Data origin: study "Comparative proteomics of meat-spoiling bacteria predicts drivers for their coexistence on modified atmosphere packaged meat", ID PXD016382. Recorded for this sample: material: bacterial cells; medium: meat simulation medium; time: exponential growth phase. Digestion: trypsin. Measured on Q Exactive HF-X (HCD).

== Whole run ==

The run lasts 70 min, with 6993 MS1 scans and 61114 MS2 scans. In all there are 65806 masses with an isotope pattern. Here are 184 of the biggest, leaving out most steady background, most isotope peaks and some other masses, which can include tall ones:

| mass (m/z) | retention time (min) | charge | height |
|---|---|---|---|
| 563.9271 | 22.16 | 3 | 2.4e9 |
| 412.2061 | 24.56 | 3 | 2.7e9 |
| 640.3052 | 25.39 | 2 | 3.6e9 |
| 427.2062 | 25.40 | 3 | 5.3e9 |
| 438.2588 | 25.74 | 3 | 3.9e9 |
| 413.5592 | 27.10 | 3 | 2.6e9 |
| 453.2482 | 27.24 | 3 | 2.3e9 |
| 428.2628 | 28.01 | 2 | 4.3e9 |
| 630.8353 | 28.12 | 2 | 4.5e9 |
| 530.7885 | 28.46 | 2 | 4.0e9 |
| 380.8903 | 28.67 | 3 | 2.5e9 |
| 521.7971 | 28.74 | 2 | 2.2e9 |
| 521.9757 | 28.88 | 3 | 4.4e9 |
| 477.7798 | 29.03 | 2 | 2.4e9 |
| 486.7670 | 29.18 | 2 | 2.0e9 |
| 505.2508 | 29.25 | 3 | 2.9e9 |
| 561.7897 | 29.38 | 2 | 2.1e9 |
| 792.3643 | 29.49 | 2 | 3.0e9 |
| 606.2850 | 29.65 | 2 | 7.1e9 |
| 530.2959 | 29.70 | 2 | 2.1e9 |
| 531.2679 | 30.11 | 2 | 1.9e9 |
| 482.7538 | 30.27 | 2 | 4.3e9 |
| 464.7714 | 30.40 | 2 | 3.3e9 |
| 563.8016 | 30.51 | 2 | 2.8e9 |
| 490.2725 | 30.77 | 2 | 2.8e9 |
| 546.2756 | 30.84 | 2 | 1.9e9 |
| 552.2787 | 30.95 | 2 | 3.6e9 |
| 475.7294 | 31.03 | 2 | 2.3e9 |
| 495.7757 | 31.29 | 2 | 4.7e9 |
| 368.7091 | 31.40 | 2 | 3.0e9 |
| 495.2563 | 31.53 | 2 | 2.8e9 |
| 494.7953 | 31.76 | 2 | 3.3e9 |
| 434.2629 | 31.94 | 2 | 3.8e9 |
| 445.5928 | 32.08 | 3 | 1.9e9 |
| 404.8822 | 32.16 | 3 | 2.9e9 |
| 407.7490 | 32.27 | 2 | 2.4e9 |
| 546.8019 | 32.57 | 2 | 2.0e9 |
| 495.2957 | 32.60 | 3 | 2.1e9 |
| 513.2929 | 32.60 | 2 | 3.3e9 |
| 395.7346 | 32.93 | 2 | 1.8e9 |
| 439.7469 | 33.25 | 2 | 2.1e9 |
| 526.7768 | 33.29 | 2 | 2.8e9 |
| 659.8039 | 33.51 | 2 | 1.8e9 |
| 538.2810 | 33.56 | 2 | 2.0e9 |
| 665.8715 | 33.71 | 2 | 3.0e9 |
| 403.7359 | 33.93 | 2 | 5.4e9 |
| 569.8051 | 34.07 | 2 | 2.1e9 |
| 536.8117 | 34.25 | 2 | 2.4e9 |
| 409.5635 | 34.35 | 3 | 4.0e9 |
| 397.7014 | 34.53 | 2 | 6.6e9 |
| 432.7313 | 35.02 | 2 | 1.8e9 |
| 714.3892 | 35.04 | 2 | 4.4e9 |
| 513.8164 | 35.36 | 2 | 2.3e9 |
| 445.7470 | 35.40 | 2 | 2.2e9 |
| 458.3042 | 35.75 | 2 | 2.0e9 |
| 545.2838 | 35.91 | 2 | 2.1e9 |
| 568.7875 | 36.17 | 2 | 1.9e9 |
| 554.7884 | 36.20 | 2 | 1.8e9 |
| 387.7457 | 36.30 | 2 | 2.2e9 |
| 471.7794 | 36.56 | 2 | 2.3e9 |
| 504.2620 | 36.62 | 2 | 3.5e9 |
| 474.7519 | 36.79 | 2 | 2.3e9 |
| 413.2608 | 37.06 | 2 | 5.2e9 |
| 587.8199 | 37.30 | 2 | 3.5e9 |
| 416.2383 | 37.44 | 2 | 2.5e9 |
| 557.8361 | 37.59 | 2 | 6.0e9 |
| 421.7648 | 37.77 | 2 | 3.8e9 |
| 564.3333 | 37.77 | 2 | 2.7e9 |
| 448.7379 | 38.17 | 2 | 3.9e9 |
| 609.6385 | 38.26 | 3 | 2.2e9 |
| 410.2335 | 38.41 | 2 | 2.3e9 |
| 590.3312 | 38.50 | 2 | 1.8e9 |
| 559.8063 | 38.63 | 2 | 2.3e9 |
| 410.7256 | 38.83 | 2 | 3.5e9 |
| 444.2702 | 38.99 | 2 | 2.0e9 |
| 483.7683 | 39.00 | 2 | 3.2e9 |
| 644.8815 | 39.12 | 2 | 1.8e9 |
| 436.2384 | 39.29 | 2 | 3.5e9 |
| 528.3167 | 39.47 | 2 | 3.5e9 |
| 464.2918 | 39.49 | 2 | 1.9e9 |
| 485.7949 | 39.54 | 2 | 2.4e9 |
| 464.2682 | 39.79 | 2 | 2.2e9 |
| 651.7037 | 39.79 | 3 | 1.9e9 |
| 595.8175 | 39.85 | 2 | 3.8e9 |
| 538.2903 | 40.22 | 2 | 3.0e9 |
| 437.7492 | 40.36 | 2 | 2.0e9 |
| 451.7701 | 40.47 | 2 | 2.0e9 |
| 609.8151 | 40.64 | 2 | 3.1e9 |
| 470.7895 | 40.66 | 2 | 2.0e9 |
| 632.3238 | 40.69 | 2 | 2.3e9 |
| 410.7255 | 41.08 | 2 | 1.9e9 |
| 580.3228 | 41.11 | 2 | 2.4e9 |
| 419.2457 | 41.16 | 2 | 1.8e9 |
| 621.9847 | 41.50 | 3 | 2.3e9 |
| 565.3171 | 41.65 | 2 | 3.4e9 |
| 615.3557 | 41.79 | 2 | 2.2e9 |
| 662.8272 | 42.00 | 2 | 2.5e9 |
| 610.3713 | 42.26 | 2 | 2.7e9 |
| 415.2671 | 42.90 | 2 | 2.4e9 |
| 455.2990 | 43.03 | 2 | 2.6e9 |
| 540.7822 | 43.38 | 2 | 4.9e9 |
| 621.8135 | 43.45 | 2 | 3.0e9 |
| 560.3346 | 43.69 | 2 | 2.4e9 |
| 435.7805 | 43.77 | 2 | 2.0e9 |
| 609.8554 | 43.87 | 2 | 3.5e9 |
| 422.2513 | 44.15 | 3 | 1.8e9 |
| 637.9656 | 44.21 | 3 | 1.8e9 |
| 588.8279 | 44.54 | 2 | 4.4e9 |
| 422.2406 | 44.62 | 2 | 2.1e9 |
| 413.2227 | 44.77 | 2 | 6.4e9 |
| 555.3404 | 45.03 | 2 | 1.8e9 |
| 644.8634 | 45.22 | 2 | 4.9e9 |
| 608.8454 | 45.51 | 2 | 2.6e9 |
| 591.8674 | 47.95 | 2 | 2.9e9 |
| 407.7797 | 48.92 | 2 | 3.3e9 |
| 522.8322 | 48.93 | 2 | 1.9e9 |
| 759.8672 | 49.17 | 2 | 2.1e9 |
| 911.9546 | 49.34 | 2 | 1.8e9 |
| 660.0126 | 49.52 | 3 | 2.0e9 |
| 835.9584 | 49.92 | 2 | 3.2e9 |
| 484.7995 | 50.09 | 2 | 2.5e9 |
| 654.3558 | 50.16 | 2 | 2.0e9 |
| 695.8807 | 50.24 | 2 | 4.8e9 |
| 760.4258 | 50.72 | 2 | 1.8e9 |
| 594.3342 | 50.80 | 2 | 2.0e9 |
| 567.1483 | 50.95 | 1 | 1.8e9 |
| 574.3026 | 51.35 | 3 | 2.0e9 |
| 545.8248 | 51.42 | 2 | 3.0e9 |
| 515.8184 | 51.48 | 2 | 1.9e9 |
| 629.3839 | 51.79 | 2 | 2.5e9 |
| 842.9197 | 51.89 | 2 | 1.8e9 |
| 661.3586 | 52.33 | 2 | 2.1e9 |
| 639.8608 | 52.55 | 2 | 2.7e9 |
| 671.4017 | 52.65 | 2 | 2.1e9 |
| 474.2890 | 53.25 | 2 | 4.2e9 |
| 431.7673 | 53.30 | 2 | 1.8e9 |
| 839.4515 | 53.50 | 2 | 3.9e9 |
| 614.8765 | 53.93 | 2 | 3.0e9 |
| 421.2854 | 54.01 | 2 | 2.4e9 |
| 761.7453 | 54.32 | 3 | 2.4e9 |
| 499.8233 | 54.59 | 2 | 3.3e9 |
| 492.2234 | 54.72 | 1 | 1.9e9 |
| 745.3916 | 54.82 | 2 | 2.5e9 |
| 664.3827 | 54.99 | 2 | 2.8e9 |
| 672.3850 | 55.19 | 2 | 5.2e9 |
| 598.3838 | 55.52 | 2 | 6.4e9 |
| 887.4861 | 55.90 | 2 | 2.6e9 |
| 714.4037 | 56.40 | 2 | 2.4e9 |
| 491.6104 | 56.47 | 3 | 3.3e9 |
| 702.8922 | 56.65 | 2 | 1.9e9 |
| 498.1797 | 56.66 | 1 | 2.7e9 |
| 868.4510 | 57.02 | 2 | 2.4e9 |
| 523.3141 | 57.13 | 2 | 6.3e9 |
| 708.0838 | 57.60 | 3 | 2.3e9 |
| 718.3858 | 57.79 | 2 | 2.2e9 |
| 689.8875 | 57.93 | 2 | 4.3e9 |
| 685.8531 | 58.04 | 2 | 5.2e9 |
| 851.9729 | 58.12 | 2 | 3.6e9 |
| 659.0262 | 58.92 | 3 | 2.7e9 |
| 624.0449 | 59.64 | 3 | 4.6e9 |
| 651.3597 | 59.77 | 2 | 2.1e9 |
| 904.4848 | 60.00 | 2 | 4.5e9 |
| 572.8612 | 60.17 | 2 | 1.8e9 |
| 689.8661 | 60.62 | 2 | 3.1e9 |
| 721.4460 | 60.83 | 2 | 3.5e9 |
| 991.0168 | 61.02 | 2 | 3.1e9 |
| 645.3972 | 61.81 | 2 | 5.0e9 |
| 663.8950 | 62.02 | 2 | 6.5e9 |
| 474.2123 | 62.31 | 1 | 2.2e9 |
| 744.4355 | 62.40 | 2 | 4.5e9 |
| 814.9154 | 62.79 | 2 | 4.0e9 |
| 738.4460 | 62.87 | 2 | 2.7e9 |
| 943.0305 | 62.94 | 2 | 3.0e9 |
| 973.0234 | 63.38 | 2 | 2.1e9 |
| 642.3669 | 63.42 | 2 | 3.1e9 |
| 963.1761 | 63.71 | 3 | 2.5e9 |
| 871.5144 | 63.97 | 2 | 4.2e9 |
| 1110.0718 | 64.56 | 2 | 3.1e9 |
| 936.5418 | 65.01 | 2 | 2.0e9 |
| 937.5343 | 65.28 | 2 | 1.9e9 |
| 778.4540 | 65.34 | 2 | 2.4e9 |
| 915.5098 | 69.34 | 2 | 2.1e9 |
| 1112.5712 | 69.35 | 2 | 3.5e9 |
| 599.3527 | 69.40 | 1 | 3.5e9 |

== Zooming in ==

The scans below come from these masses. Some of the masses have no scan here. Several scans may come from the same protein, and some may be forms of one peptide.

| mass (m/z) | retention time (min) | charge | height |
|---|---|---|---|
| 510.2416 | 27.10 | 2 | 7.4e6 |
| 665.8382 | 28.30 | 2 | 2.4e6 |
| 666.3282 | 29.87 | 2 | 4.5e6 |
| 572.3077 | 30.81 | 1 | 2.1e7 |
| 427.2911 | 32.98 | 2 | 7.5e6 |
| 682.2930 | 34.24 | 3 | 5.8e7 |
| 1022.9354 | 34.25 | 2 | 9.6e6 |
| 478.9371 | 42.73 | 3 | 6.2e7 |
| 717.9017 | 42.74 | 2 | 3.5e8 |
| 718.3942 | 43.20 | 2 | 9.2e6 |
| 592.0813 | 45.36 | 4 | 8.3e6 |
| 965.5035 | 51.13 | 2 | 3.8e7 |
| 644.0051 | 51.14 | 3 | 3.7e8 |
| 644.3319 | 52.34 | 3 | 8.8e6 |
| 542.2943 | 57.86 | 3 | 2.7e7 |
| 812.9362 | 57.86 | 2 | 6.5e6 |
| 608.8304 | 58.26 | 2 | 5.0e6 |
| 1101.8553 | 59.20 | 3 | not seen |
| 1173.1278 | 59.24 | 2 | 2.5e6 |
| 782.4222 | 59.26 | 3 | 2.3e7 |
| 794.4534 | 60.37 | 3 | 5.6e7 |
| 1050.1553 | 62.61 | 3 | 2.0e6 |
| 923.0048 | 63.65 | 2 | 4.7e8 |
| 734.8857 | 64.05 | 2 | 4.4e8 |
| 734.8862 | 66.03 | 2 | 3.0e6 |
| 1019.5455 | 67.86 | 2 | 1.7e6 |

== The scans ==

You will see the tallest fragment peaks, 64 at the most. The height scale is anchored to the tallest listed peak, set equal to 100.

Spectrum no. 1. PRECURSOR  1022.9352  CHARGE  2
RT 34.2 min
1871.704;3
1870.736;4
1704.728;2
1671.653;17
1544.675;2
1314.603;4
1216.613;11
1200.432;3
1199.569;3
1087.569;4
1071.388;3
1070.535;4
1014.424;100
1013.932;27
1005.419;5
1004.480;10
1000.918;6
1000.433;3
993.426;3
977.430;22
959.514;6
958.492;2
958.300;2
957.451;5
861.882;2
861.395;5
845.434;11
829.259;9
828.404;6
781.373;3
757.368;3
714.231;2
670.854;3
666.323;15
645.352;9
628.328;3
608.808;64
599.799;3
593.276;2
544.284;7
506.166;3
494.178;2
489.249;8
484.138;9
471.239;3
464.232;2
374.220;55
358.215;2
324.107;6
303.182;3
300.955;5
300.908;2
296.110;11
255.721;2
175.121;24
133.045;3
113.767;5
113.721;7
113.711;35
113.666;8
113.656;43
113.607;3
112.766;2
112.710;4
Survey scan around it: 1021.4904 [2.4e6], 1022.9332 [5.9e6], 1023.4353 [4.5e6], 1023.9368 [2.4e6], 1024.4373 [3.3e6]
Peptide call: C[Carbamidomethyl]YC[Carbamidomethyl]TEDELEAERDAQR (almost certain, 99%)
Protein: Glutamate--tRNA ligase (gltX, A0A7Z8G574)
Annotation:
1014.424,p-NH3++
608.808,y10++
374.220,y3
1013.932,p-H2O++
175.121,y1
1671.653,b13
666.323,y11++
1216.613,y10
296.110,a2
845.434,y7
829.259,b6
645.352,y5
484.138,b3
489.249,y4
544.284,y9++
828.404,y7-NH3
324.107,b2
957.451,y8-NH3
861.395,y14++
1087.569,y9
1070.535,y9-NH3
1870.736,b15
1314.603,y11-NH3
628.328,y5-NH3
781.373,y13++
133.045,a1
1200.432,b9
599.799,y10-H2O++
471.239,y4-H2O
757.368,y6-NH3
303.182,y2
506.166,int(C[Carbamidomethyl]TED)
1071.388,b8
1199.569,y10-NH3
1704.728,y14-NH3
958.300,b7
714.231,b5

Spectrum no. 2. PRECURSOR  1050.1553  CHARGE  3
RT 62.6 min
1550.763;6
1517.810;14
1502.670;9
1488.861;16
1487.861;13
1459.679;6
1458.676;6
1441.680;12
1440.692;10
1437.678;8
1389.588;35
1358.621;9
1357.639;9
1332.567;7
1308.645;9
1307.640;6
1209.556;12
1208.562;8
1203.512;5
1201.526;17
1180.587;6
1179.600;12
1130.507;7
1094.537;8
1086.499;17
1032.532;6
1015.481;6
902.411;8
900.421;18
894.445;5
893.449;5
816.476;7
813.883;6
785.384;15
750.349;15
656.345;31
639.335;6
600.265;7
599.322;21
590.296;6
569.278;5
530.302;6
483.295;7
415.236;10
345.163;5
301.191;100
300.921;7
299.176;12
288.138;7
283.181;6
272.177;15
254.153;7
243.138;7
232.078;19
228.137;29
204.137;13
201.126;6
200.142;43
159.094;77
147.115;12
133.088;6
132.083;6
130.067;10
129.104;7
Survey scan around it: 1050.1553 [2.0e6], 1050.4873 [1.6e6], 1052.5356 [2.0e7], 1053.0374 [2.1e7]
Peptide call: NIADGESSQLDNLTWLGMDWDEGPSNPGK at M+2 (highly likely, 95%)
Protein: Glutamate--tRNA ligase (gltX, A0A7Z8G574)
Annotation:
301.191,y3
159.094,imm W
200.142,a2
1389.588,y13
656.345,y7
228.137,b2
599.322,y6
900.421,y9
1201.526,y11
1086.499,y10
785.384,y8
204.137,y2
299.176,b3
147.115,y1
1440.692,b14-H2O
415.236,y4
1502.670,y14
1358.621,y25-NH3++
1357.639,b13
1332.567,y12
1130.507,b11
288.138,int(TW)
129.104,y1-H2O
600.265,b6
1015.481,b10
1459.679,b14 13C
283.181,y3-H2O
1458.676,b14

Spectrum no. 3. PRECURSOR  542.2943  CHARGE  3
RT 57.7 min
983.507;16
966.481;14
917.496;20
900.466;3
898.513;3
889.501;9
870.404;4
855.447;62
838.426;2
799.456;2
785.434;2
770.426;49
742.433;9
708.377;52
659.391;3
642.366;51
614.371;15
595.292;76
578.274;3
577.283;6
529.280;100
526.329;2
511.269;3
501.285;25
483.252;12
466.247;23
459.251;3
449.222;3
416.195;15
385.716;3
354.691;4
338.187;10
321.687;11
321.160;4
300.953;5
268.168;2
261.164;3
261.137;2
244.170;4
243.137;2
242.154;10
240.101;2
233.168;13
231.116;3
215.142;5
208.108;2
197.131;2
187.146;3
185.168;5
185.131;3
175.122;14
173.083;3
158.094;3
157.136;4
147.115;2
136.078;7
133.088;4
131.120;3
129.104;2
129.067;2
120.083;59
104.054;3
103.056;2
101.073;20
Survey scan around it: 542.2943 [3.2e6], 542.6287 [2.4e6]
Peptide call: RDGSILQFIEQYR (almost certain, 99%)
Protein: Glutamate--tRNA ligase (gltX, A0A7Z8G574)
Annotation:
529.280,b5
595.292,y4
855.447,y6
120.083,imm F
708.377,y5
642.366,b6
770.426,b7
501.285,a5
466.247,y3
101.073,imm Q
917.496,b8
983.507,y7
614.371,a6
416.195,b4
175.122,y1
966.481,y7-NH3
233.168,int(FI-CO)
483.252,y7-H2O++
321.687,b6++
242.154,int(LQ)
338.187,y2
742.433,a7
889.501,a8
136.078,imm Y
577.283,y4-H2O
215.142,int(IE-CO)
321.160,y2-NH3
354.691,y5++
449.222,y3-NH3
261.164,int(FI)
459.251,b8++
900.466,b8-NH3
385.716,b7++
158.094,y1-NH3
511.269,b5-H2O
243.137,int(IE)
838.426,y6-NH3

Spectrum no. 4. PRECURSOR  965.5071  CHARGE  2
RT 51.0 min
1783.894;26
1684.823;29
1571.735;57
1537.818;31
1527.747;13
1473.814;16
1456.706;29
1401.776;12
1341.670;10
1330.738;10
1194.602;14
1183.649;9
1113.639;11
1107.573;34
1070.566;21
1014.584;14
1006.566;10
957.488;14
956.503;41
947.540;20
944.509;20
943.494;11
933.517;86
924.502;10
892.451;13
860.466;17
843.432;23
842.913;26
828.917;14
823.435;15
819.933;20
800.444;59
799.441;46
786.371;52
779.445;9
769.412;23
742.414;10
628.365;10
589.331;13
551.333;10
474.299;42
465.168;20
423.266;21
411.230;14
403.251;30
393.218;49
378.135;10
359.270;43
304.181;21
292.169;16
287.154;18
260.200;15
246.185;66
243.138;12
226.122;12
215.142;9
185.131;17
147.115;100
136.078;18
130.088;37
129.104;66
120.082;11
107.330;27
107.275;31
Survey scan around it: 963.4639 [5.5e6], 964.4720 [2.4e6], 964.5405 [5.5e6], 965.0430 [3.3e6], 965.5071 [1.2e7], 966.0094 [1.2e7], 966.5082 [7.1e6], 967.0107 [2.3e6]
Peptide call: FRVPQNTTYSFDDLVK (almost certain, 99%)
Protein: Glutamate--tRNA ligase (gltX, A0A7Z8G574)
Annotation:
147.115,y1
129.104,y1-H2O
246.185,y2
1571.735,b13
786.371,b13++
359.270,y3
474.299,y4
956.503,p-H2O++
130.088,y1-NH3
1107.573,b9
403.251,b3
1684.823,b14
1456.706,b12
1783.894,b15
842.913,b14++
304.181,b2
944.509,b8
465.168,int(SFDD)
287.154,b2-NH3
136.078,imm Y
823.435,y7
1194.602,b10
892.451,b15++
1527.747,y13
589.331,y5
226.122,int(PQ)
120.082,imm F
742.414,b6
628.365,b5
378.135,int(FDD)
1341.670,b11
Likely co-fragmented peptide: KYTPQEISAM[Oxidation]TLQYLK/2 at m/z 965.52, with y2 260.200, b2 292.169, b3 393.218, y3 423.266, b7 860.466, y9 1070.566, y10 1183.649, y13 1537.818

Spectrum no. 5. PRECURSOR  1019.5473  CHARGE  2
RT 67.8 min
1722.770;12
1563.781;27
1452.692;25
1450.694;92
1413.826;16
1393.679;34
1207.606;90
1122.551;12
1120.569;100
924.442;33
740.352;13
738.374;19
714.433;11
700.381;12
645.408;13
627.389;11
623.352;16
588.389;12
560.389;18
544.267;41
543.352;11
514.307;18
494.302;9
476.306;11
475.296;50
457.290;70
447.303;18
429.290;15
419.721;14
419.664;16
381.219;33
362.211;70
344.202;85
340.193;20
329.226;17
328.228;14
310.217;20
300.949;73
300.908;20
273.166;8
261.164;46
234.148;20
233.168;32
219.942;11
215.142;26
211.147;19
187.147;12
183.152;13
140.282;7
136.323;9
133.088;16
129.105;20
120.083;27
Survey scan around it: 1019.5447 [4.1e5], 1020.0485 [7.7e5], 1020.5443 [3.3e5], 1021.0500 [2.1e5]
Peptide call: FITLLGWSPVGEDEIFSK (almost certain, 99%)
Protein: Glutamate--tRNA ligase (gltX, A0A7Z8G574)
Annotation:
1120.569,y10
1450.694,y13
1207.606,y11
344.202,b3-H2O
457.290,b4-H2O
362.211,b3
475.296,b4
261.164,b2
1393.679,y12
924.442,y8
381.219,y3
233.168,a2
1563.781,y14
120.083,imm F
215.142,int(IT)
310.217,int(ITL-H2O)
234.148,y2
129.105,y1-H2O
738.374,y6
560.389,a5
447.303,a4
623.352,y5
328.228,int(ITL)
645.408,b6
588.389,b5
187.147,int(IT-CO)
627.389,b6-H2O
494.302,y4

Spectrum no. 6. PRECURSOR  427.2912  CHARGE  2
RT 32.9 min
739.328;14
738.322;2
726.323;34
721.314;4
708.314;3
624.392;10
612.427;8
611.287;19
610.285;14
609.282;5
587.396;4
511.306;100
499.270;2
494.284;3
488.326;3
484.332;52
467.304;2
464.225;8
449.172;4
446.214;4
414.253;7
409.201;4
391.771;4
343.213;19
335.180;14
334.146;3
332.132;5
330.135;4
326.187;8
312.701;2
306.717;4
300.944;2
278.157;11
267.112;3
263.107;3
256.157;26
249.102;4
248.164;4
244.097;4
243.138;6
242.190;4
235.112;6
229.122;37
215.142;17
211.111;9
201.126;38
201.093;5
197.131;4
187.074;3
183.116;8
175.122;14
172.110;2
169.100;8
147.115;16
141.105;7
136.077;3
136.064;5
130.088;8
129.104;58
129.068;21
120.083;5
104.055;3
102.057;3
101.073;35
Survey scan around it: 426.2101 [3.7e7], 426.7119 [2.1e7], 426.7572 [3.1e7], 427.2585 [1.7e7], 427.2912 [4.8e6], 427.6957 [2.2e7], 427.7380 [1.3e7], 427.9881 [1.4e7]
Peptide call: AGLKPVIR (almost certain, 99%)
Protein: Glutamate--tRNA ligase (gltX, A0A7Z8G574)
Annotation:
484.332,y4
101.073,a2
129.068,b2
175.122,y1
612.427,y5
391.771,y7++
306.717,y5++
467.304,b5

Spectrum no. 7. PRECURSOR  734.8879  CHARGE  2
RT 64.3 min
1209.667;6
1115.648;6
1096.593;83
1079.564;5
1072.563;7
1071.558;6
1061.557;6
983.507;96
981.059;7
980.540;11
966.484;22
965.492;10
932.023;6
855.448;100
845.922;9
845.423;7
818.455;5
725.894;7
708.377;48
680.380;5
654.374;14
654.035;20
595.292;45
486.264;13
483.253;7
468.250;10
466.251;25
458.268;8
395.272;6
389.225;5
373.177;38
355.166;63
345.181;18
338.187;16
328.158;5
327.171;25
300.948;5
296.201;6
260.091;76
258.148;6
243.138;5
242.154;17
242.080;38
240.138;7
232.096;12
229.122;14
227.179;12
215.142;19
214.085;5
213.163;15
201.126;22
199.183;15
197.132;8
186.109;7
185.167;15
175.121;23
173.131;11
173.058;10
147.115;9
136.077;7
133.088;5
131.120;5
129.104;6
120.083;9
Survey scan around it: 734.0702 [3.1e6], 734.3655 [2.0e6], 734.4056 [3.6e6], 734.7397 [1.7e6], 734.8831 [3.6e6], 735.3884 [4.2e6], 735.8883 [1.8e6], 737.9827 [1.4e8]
Relative to scan 3, the neutral mass is about 156.10 Da lighter. The peaks in common include that scan's y1, y2, y3, y4, y5, y6 and y7. Shifted by that mass: that scan's b4 to 260.091 (b3 here), b5 to 373.177 (b4 here), b6 to 486.264 (b5 here).
Peptide call: DGSILQFIEQYR (almost certain, 99%)
Protein: Glutamate--tRNA ligase (gltX, A0A7Z8G574)
Annotation:
855.448,y6
983.507,y7
1096.593,y8
260.091,b3
355.166,b4-H2O
708.377,y5
595.292,y4
373.177,b4
242.080,b3-H2O
466.251,y3
175.121,y1
201.126,int(SI)
966.484,y7-NH3
215.142,int(IE-CO)
345.181,a4
242.154,int(LQ)
338.187,y2
199.183,int(IL-CO)
486.264,b5
227.179,int(IL)
232.096,a3
173.131,int(SI-CO)
173.058,b2
965.492,y7-H2O
468.250,b5-H2O
120.083,imm F
458.268,a5
240.138,int(GSI-H2O)
483.253,y7-H2O++
136.077,imm Y
258.148,int(GSI)
389.225,int(LQF)
1079.564,y8-NH3
243.138,int(IE)

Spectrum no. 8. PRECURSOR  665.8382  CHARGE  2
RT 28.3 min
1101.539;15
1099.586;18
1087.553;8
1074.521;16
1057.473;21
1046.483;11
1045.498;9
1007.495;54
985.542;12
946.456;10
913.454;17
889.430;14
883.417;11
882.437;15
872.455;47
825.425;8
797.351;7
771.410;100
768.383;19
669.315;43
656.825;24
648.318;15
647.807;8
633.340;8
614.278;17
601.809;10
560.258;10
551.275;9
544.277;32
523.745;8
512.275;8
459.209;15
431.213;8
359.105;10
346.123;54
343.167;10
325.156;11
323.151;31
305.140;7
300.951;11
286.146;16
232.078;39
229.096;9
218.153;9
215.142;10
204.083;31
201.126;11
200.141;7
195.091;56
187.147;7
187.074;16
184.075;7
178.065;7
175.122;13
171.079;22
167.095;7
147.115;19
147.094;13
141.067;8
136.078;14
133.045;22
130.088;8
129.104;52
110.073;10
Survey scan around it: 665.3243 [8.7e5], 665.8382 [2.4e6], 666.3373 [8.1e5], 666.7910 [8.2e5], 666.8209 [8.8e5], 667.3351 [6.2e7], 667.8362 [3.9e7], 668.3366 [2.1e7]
Peptide call: C[Carbamidomethyl]ANLTPAQQAEK (highly likely, 85%)
Protein: Glutamate--tRNA ligase (gltX, A0A7Z8G574)
Annotation:
771.410,y7
346.123,b3
129.104,y1-H2O
872.455,y8
232.078,b2
204.083,a2
656.825,p-H2O++
133.045,a1
147.115,y1
1099.586,y10
459.209,b4
985.542,y9
560.258,b5
431.213,a4
130.088,y1-NH3

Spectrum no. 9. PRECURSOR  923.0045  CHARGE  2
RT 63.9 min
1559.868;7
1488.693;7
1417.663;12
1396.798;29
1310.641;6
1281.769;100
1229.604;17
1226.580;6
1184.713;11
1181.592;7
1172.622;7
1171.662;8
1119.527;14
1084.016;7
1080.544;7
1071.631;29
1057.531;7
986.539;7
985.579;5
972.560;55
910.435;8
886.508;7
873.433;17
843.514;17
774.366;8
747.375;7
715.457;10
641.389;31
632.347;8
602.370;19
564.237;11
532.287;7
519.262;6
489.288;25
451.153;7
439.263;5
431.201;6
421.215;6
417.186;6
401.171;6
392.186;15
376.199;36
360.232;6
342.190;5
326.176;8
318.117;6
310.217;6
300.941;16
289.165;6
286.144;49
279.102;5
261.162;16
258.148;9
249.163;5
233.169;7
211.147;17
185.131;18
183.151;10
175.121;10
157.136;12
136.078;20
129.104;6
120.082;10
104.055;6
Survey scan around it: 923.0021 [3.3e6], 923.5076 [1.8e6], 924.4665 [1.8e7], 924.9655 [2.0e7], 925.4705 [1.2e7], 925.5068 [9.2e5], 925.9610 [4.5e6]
Peptide call: GDIYDPLVEQLLLSNR (almost certain, 99%)
Protein: Glutamate--tRNA ligase (gltX, A0A7Z8G574)
Annotation:
1281.769,y11
972.560,y8
286.144,b3
376.199,y3
641.389,y11++
1396.798,y12
1071.631,y9
489.288,y4
136.078,imm Y
602.370,y5
843.514,y7
211.147,int(PL)
392.186,int(DIY)
1184.713,y10
564.237,b5
183.151,int(PL-CO)
715.457,y6
175.121,y1
258.148,a3
326.176,int(DPL)
1559.868,y13
289.165,y2
310.217,int(PLV)
431.201,b4-H2O
439.263,int(PLVE)
279.102,int(YD)
Likely co-fragmented peptide: IAMDVASSEFYDKETGLYDLASEGR/3 at m/z 923.11, with b2 185.131, y5 519.262, y6 632.347, y7 747.375, y8 910.435, y10 1080.544, y11 1181.592, y12 1310.641

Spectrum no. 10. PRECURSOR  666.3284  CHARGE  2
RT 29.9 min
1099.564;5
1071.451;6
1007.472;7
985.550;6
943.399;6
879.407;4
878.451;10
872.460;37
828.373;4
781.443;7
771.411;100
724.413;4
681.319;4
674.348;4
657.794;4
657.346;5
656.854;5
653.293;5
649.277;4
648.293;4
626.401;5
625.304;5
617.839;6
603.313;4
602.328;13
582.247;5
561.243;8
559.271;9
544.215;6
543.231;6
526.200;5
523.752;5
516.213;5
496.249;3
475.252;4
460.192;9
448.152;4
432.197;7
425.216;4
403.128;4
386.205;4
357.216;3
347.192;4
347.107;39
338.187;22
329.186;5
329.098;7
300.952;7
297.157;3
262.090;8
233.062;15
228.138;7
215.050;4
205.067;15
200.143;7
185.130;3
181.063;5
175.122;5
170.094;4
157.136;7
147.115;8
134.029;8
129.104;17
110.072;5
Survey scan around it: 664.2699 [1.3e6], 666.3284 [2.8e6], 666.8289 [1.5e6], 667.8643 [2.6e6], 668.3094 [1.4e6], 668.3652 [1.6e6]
Peptide call: C[Carbamidomethyl]AN[Deamidated]LTPAQQAEK (about even, 45%)
Protein: Glutamate--tRNA ligase (gltX, A0A7Z8G574), if the peptide is right
Annotation:
771.411,y7
347.107,b3
872.460,y8
129.104,y1-H2O
460.192,b4
561.243,b5
147.115,y1
329.098,b3-H2O
432.197,a4
543.231,b5-H2O
985.550,y9
544.215,b5-NH3
329.186,y3-H2O
625.304,int(PAQQAE)
657.794,p-NH3++
475.252,y4
603.313,y5
674.348,y6
386.205,y7++
347.192,y3
297.157,int(PAQ)

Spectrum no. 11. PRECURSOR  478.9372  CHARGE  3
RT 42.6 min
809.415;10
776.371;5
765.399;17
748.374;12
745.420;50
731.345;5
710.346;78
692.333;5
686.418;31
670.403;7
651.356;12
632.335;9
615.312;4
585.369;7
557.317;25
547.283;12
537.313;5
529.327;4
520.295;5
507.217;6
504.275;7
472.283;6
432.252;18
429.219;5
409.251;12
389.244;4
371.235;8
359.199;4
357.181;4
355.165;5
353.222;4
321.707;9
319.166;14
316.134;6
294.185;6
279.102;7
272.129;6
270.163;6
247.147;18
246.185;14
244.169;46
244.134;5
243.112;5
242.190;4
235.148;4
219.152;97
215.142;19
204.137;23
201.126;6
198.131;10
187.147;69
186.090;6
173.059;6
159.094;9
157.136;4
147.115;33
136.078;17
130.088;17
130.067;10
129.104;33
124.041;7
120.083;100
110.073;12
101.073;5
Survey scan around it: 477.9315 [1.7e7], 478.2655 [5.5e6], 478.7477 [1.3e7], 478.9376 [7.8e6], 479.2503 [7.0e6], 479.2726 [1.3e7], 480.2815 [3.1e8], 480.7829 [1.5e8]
Peptide call: KLEWINNQYVK (almost certain, 99%)
Protein: Glutamate--tRNA ligase (gltX, A0A7Z8G574)
Annotation:
129.104,y1-H2O
147.115,y1
557.317,b4
136.078,imm Y
765.399,y6
130.088,y1-NH3
246.185,y2
651.356,y5
748.374,y6-NH3
409.251,y3
159.094,imm W
371.235,b3
670.403,b5
101.073,imm Q
537.313,y4
242.190,b2
353.222,b3-H2O
Likely co-fragmented peptide: FVYDLDGK/2 at m/z 478.75, with y2 204.137, b2 247.147, y3 319.166, y4 432.252, y5 547.283, y6 710.346, y7 809.415

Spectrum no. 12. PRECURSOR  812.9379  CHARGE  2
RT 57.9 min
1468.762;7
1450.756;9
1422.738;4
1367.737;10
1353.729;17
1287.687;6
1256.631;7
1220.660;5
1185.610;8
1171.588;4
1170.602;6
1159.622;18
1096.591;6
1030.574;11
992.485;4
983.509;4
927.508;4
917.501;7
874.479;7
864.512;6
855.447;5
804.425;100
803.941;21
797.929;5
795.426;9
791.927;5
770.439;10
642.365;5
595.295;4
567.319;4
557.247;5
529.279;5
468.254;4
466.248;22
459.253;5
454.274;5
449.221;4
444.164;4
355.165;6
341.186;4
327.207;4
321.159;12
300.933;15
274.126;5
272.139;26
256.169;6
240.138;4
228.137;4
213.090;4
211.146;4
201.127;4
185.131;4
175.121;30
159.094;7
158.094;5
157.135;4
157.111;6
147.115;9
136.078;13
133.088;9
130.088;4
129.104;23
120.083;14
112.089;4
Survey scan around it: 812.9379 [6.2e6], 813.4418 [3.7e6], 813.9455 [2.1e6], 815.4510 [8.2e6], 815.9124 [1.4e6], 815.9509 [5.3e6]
The same neutral mass as scan 3, at another charge and at about the same time. Recurring here: scan 3's b6, b8, b8++, y1, y3, y4, y6 and y7.
Peptide call: RDGSILQFIEQYR (almost certain, 99%)
Protein: Glutamate--tRNA ligase (gltX, A0A7Z8G574)
Annotation:
804.425,p-NH3++
175.121,y1
272.139,b2
466.248,y3
803.941,p-H2O++
1159.622,b10
1353.729,y11
120.083,imm F
136.078,imm Y
321.159,y2-NH3
1030.574,b9
1450.756,b12
1468.762,y12
917.501,b8
157.111,y1-H2O
1096.591,y8
1287.687,b11
855.447,y6
158.094,y1-NH3
642.365,b6
529.279,b5
459.253,b8++
112.089,imm R-NH3
983.509,y7
595.295,y4
449.221,y3-NH3
201.127,int(SI)

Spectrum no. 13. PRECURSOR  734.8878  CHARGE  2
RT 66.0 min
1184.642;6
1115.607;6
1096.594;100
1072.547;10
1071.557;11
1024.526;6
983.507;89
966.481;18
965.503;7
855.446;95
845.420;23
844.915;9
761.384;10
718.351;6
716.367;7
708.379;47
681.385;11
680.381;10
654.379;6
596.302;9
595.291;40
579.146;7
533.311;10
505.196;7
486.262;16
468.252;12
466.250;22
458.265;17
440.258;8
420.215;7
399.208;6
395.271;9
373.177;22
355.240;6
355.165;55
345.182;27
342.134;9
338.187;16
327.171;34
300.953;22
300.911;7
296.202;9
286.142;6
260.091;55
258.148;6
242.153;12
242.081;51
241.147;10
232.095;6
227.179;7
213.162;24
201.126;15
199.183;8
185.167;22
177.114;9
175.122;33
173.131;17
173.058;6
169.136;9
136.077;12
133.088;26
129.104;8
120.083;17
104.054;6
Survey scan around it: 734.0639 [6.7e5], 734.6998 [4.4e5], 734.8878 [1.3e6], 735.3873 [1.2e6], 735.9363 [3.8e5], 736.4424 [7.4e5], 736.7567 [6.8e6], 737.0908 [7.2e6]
Same precursor as scan 7, but 2 min later. Shared peaks include that scan's y1, y2, y3, y4, y5, y6, y7 and y8.
Peptide call: DGSILQFIEQYR (almost certain, 99%)
Protein: Glutamate--tRNA ligase (gltX, A0A7Z8G574)
Annotation:
1096.594,y8
855.446,y6
983.507,y7
260.091,b3
355.165,b4-H2O
242.081,b3-H2O
708.379,y5
595.291,y4
175.122,y1
345.182,a4
373.177,b4
466.250,y3
966.481,y7-NH3
458.265,a5
120.083,imm F
173.131,int(SI-CO)
338.187,y2
486.262,b5
201.126,int(SI)
468.252,b5-H2O
136.077,imm Y
242.153,int(LQ)
199.183,int(IL-CO)
965.503,y7-H2O
227.179,int(IL)
258.148,int(GSI)
173.058,b2
355.240,int(ILQ)
232.095,a3

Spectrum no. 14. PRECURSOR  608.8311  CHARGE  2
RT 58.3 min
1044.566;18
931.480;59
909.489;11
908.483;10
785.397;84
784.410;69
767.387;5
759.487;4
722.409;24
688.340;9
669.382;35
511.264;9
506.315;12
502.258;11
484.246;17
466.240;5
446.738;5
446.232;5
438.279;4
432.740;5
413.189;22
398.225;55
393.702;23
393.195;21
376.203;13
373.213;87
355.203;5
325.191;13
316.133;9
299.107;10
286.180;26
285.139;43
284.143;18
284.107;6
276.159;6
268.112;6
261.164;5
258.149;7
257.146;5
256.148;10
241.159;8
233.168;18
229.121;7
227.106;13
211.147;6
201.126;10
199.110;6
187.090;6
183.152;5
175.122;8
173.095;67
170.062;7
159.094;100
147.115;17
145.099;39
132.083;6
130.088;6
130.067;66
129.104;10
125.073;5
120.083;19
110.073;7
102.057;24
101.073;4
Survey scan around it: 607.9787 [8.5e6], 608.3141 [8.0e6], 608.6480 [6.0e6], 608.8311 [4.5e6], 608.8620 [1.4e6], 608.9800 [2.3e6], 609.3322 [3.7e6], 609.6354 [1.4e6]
Peptide call: TALFN[Deamidated]YLFAR (almost certain, 99%)
Protein: Glutamate--tRNA ligase (gltX, A0A7Z8G574)
Annotation:
784.410,y6
173.095,b2
931.480,y7
145.099,a2
669.382,y5
286.180,b3
120.083,imm F
1044.566,y8
376.203,y3-NH3
506.315,y4
175.122,y1
767.387,y6-NH3
466.240,y7++

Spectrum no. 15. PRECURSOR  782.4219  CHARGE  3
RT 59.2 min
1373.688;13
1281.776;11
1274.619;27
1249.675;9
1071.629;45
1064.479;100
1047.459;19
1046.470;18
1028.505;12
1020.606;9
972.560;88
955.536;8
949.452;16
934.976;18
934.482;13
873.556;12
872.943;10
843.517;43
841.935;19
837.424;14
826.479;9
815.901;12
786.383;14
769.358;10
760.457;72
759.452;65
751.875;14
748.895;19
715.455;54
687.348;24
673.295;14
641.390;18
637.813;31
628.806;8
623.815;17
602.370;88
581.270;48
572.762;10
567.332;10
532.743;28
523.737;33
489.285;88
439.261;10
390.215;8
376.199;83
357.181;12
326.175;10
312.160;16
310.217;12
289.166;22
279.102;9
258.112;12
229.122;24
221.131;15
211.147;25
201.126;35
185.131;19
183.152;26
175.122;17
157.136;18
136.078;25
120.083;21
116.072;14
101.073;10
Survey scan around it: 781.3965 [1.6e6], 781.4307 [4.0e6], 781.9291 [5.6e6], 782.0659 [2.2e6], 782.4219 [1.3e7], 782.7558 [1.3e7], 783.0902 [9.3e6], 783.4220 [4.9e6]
Against scan 9, the neutral mass is about 500.25 Da heavier. Shared peaks include scan 9's y4, y5, y6, y7, y8, y9, y11 and y11++. Shifted by that mass: scan 9's b3 to 786.383 (b7 here), b5 to 1064.479 (b9 here).
Peptide call: QSERGDIYDPLVEQLLLSNR (almost certain, 99%)
Protein: Glutamate--tRNA ligase (gltX, A0A7Z8G574)
Annotation:
1064.479,b9
489.285,y4
972.560,y8
602.370,y5
376.199,y3
715.455,y6
581.270,b10++
1071.629,y9
843.517,y7
201.126,int(LS)
523.737,b9-H2O++
637.813,b11++
532.743,b9++
1274.619,b11
183.152,int(PL-CO)
211.147,int(PL)
136.078,imm Y
687.348,b12++
229.122,int(DI)
289.166,y2
1047.459,b9-NH3
1046.470,b9-H2O
641.390,y11++
175.122,y1
949.452,b8
673.295,b6
786.383,b7
751.875,b13++
1373.688,b12
815.901,b14++
357.181,int(VEQ)
310.217,int(PLV)
258.112,int(EQ)
1281.776,y11
439.261,int(PLVE)
326.175,int(DPL)
769.358,b7-NH3
572.762,b10-NH3++
101.073,a1
279.102,int(YD)
955.536,y8-NH3
628.806,b11-H2O++

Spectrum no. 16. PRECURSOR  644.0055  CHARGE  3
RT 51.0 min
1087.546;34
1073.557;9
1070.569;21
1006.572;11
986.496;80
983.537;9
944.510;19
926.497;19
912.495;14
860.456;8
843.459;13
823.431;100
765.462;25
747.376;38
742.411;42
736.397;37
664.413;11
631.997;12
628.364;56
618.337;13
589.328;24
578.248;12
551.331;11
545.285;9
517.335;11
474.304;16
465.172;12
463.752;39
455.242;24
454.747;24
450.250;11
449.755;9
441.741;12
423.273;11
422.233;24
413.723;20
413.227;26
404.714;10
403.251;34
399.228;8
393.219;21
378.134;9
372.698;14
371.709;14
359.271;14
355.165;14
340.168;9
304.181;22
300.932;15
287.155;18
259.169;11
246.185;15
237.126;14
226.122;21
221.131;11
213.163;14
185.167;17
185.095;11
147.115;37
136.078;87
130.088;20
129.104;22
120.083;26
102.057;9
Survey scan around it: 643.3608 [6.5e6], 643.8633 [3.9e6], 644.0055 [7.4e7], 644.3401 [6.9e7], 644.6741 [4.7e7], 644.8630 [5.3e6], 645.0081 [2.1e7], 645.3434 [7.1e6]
The same neutral mass as scan 4, at another charge and at about the same time. Shared peaks include that scan's b6, b8, y1, y2, y3, y4, y5 and y7.
Peptide call: FRVPQNTTYSFDDLVK (almost certain, 99%)
Protein: Glutamate--tRNA ligase (gltX, A0A7Z8G574)
Annotation:
823.431,y7
136.078,imm Y
986.496,y8
628.364,b5
742.411,b6
463.752,b8-H2O++
147.115,y1
736.397,y6
1087.546,y9
403.251,b3
413.227,b7-H2O++
120.083,imm F
422.233,b7++
589.328,y5
129.104,y1-H2O
304.181,b2
226.122,int(PQ)
413.723,b7-NH3++
130.088,y1-NH3
926.497,b8-H2O
944.510,b8
287.155,b2-NH3
185.167,int(LV-CO)
474.304,y4
246.185,y2
359.271,y3
213.163,int(LV)
371.709,b6++
843.459,b7
465.172,int(SFDD)
378.134,int(FDD)
545.285,b9-H2O++
340.168,int(PQN)

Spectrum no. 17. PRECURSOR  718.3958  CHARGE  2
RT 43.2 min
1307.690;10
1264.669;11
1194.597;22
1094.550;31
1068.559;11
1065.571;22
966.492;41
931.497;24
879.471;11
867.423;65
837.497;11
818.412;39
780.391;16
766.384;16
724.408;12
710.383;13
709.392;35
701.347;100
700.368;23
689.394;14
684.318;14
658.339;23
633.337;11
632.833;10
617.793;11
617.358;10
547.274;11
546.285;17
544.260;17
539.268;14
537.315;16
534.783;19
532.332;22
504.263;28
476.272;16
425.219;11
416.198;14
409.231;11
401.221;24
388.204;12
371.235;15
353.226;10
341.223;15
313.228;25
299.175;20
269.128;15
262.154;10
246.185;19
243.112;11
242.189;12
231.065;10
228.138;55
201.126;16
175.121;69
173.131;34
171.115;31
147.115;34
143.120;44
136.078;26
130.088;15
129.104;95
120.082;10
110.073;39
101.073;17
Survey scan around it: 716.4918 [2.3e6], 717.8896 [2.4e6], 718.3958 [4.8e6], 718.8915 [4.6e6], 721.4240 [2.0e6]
Peptide call: AVGLQVSAYHFSR at M+1 (highly likely, 90%)
Protein: Uncharacterized protein (CKN69_01015, A0A7Z8D1Q5)
Annotation:
175.121,y1
867.423,y7
228.138,b3
143.120,a2
966.492,y8
110.073,imm H
709.392,b8-NH3
171.115,b2
1094.550,y9
136.078,imm Y
313.228,a4
299.175,int(GLQ)
546.285,y4
101.073,imm Q
780.391,y6
341.223,b4
539.268,y9-NH3++
1264.669,y11
633.337,y11++ 13C
262.154,y2
632.833,y11++
120.082,imm F

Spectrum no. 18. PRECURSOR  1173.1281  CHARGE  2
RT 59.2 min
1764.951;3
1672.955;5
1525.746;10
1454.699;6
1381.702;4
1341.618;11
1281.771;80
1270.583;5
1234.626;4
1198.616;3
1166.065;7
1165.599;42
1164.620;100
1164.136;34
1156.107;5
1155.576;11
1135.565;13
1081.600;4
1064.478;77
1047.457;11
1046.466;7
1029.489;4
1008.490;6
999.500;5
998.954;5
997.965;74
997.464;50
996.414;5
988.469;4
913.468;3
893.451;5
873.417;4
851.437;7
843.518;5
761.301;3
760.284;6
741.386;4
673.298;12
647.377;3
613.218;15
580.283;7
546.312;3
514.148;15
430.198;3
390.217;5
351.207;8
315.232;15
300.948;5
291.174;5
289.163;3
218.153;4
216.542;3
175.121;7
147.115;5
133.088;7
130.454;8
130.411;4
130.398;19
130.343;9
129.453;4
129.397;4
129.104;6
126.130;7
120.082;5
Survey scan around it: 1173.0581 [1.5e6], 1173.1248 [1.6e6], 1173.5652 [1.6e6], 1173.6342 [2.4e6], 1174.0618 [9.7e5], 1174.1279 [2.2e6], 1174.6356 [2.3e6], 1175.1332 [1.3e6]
Same neutral mass as scan 15, at another charge and at about the same time. Recurring here: that scan's b6, b9, y1, y2, y7 and y11.
Peptide call: QSERGDIYDPLVEQLLLSNR (highly likely, 90%)
Protein: Glutamate--tRNA ligase (gltX, A0A7Z8G574)
Annotation:
1164.620,p-NH3++
1281.771,y11
1064.478,b9
673.298,b6
1047.457,b9-NH3
175.121,y1
1046.466,b9-H2O
1672.955,y14
843.518,y7
289.163,y2

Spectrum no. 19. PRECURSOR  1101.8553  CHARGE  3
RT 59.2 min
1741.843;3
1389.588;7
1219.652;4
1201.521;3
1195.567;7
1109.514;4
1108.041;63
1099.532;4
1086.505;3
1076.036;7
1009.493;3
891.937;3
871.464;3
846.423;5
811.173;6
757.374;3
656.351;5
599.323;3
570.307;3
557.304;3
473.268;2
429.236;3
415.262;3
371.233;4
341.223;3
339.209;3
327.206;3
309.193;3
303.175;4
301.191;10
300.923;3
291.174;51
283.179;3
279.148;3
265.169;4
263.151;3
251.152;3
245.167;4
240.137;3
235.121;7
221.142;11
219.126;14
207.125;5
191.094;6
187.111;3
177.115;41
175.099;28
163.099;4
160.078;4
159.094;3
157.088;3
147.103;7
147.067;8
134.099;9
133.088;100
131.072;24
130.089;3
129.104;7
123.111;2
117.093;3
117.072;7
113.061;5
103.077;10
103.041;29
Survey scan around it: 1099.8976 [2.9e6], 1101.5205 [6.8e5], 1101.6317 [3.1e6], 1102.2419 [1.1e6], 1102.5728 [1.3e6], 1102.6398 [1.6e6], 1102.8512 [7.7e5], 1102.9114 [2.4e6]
Peptide call: RNIADGESSQLDNLTWLGMDWDEGPSNPGK at M+1 (about even, 60%)
Protein: Glutamate--tRNA ligase (gltX, A0A7Z8G574), if the peptide is right
Annotation:
301.191,y3
1389.588,y13
129.104,y1-H2O
656.351,y7
891.937,b16-H2O++
1086.505,y10
757.374,b14++
570.307,b5
1201.521,y11
159.094,imm W
283.179,y3-H2O
599.323,y6
130.089,y1-NH3
187.111,y2-NH3

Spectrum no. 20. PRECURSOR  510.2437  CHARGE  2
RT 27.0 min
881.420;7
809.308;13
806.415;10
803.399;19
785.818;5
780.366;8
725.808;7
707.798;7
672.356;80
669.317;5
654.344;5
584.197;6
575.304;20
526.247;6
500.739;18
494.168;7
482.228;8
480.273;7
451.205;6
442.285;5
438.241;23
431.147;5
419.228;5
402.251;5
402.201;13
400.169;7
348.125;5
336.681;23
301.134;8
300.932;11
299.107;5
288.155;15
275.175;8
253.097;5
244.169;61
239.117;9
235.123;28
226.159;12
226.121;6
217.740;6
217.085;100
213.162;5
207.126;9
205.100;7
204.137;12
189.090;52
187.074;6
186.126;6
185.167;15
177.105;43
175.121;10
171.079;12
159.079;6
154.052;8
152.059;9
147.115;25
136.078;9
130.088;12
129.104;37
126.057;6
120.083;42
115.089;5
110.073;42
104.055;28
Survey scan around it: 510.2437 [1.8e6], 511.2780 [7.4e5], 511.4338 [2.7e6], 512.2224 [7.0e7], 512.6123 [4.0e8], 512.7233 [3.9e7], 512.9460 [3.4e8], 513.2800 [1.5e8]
Peptide call: SEMPHYAGK (almost certain, 99%)
Protein: Glutamate--tRNA ligase (gltX, A0A7Z8G574)
Annotation:
217.085,b2
672.356,y6
189.090,a2
110.073,imm H
129.104,y1-H2O
104.055,imm M
235.123,int(PH)
147.115,y1
336.681,y6++
438.241,y4
575.304,y5
803.399,y7
288.155,y5++
402.201,y7++
204.137,y2
130.088,y1-NH3
207.126,int(PH-CO)
136.078,imm Y
275.175,y3
301.134,int(HY)
186.126,y2-H2O
526.247,int(PHYAG)
348.125,b3

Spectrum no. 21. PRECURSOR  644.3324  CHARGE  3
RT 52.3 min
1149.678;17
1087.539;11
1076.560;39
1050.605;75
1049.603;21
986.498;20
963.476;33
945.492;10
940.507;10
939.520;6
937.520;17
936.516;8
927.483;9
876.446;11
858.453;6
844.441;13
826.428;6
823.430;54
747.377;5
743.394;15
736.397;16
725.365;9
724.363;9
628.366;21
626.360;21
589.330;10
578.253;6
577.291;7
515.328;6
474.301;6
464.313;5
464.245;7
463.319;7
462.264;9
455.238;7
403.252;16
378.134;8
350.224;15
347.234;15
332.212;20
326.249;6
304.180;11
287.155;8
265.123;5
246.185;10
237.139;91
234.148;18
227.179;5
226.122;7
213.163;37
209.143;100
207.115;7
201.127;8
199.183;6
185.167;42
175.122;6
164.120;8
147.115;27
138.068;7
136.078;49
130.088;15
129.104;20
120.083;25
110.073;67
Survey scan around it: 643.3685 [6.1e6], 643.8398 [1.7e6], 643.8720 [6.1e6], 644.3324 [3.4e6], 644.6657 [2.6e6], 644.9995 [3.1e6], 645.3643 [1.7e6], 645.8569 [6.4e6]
Against scan 4, the neutral mass is about 0.98 Da heavier. Shared peaks include that scan's b2, b3, b5, y1, y2, y4, y5 and y7. Shifted by that mass: that scan's b6 to 743.394, b8 to 945.492.
Peptide call: FRVPQN[Deamidated]TTYSFDDLVK (almost certain, 99%)
Protein: Glutamate--tRNA ligase (gltX, A0A7Z8G574)
Annotation:
823.430,y7
136.078,imm Y
147.115,y1
120.083,imm F
628.366,b5
986.498,y8
129.104,y1-H2O
403.252,b3
736.397,y6
743.394,b6
130.088,y1-NH3
844.441,b7
1087.539,y9
304.180,b2
246.185,y2
945.492,b8
589.330,y5
927.483,b8-H2O
287.155,b2-NH3
378.134,int(FDD)
464.245,b8-H2O++
474.301,y4
826.428,b7-H2O

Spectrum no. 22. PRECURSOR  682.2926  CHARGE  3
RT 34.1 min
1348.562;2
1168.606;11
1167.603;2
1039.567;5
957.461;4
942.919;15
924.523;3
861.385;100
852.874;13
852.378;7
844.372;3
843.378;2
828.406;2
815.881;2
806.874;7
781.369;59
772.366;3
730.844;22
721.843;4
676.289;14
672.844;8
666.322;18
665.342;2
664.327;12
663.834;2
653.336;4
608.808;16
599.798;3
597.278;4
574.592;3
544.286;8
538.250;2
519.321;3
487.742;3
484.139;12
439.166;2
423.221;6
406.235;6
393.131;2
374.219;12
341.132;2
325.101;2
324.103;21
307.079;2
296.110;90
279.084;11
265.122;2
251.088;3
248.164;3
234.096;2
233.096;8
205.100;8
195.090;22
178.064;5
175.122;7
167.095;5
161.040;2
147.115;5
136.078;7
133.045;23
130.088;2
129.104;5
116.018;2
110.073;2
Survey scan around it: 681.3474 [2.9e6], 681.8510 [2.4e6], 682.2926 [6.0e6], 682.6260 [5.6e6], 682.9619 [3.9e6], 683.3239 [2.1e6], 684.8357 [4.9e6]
Same neutral mass as scan 1, in a different charge state and at about the same time. Recurring here: that scan's b3, y1, y3, y9++, y10++, y11++, y13++ and y14++.
Peptide call: C[Carbamidomethyl]YC[Carbamidomethyl]TEDELEAERDAQR (almost certain, 99%)
Protein: Glutamate--tRNA ligase (gltX, A0A7Z8G574)
Annotation:
861.385,y14++
296.110,a2
781.369,y13++
133.045,a1
730.844,y12++
324.103,b2
666.322,y11++
608.808,y10++
942.919,y15++
676.289,p-H2O+++
852.874,y14-NH3++
484.139,b3
374.219,y3
544.286,y9++
136.078,imm Y
852.378,y14-H2O++
175.122,y1
423.221,y7++
721.843,y12-H2O++
574.592,y14+++
772.366,y13-H2O++
487.742,y8++
599.798,y10-H2O++
828.406,y7-NH3
Likely co-fragmented peptide: GHEDYQIIGTTK/2 at m/z 681.35, with y1 147.115, b2 195.090, y2 248.164, y4 406.235, b4 439.166, y5 519.321, b7 843.378, y10 1167.603

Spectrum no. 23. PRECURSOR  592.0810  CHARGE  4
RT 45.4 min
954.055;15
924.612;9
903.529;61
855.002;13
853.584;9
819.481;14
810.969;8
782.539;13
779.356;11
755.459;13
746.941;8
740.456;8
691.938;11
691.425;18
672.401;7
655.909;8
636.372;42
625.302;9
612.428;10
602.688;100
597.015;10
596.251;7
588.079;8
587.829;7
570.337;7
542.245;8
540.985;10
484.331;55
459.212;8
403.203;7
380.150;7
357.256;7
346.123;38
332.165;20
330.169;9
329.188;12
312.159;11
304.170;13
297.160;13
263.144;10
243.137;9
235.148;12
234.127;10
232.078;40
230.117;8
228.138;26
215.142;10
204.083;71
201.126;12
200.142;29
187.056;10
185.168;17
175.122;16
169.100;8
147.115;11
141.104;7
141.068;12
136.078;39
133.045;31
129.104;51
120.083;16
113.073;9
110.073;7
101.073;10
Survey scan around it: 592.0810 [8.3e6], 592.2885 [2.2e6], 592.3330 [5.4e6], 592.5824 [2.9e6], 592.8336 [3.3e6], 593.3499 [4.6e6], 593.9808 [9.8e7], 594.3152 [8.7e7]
Compared with scan 8, the neutral mass is about 1034.63 Da heavier. The peaks in common include scan 8's b2, b3 and b4.
Peptide call: C[Carbamidomethyl]ANLTPAQQAEKEAAGLKPVIR (almost certain, 99%)
Protein: Glutamate--tRNA ligase (gltX, A0A7Z8G574)
Annotation:
602.688,y17+++
204.083,a2
903.529,y17++
484.331,y4
636.372,y18+++
232.078,b2
346.123,b3
133.045,a1
200.142,int(NL-CO)
228.138,int(NL)
691.425,y13++
175.122,y1
954.055,y18++
819.481,y15++
855.002,y16++
297.160,int(PAQ)
755.459,y14++
782.539,y7
329.188,int(NLT)
612.428,y5
215.142,int(LT)
101.073,imm Q
924.612,y9
625.302,int(PAQQAE)
459.212,b4
655.909,y12++
810.969,y15-NH3++
542.245,b5-H2O
746.941,y14-NH3++
588.079,p-NH3++++ 13C
169.100,int(PA)
141.104,int(PA-CO)
570.337,y16+++
587.829,p-NH3++++

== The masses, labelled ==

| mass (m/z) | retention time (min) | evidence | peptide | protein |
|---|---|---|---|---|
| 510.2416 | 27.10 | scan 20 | SEMPHYAGK | gltX |
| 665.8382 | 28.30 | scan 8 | C[Carbamidomethyl]ANLTPAQQAEK | gltX |
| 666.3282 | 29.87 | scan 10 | C[Carbamidomethyl]AN[Deamidated]LTPAQQAEK (only a guess) | gltX, if the peptide is right |
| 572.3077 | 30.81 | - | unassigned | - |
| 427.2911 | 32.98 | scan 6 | AGLKPVIR | gltX |
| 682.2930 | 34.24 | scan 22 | C[Carbamidomethyl]YC[Carbamidomethyl]TEDELEAERDAQR | gltX |
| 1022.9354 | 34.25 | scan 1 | C[Carbamidomethyl]YC[Carbamidomethyl]TEDELEAERDAQR | gltX |
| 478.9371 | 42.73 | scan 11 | KLEWINNQYVK | gltX |
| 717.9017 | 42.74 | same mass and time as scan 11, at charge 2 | KLEWINNQYVK | gltX |
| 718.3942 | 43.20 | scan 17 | AVGLQVSAYHFSR at M+1 | Uncharacterized protein (A0A7Z8D1Q5) |
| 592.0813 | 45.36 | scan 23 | C[Carbamidomethyl]ANLTPAQQAEKEAAGLKPVIR | gltX |
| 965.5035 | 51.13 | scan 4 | FRVPQNTTYSFDDLVK | gltX |
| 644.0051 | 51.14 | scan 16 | FRVPQNTTYSFDDLVK | gltX |
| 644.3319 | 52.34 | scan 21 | FRVPQN[Deamidated]TTYSFDDLVK | gltX |
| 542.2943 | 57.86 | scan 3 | RDGSILQFIEQYR | gltX |
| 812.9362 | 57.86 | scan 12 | RDGSILQFIEQYR | gltX |
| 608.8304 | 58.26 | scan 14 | TALFN[Deamidated]YLFAR | gltX |
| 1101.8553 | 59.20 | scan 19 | RNIADGESSQLDNLTWLGMDWDEGPSNPGK at M+1 (uncertain) | gltX, if the peptide is right |
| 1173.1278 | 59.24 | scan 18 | QSERGDIYDPLVEQLLLSNR | gltX |
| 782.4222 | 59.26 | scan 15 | QSERGDIYDPLVEQLLLSNR | gltX |
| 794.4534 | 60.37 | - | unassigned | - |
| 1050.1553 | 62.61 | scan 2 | NIADGESSQLDNLTWLGMDWDEGPSNPGK at M+2 | gltX |
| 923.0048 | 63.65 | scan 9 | GDIYDPLVEQLLLSNR | gltX |
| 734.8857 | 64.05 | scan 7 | DGSILQFIEQYR | gltX |
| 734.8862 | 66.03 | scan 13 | DGSILQFIEQYR | gltX |
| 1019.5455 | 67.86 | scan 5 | FITLLGWSPVGEDEIFSK | gltX |

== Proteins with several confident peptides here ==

- Scans 1, 2, 3, 4, 5, 6, 7, 8, 9, 11, 12, 13, 14, 15, 16, 18, 20, 21, 22 and 23: 14 peptides of Glutamate--tRNA ligase (gltX, A0A7Z8G574). These scans cover residues 24-33, 51-79, 85-104, 108-123, 126-172, 258-270, 282-299 and 322-332 of its 490 residues. Scans 10 and 19 may belong here too.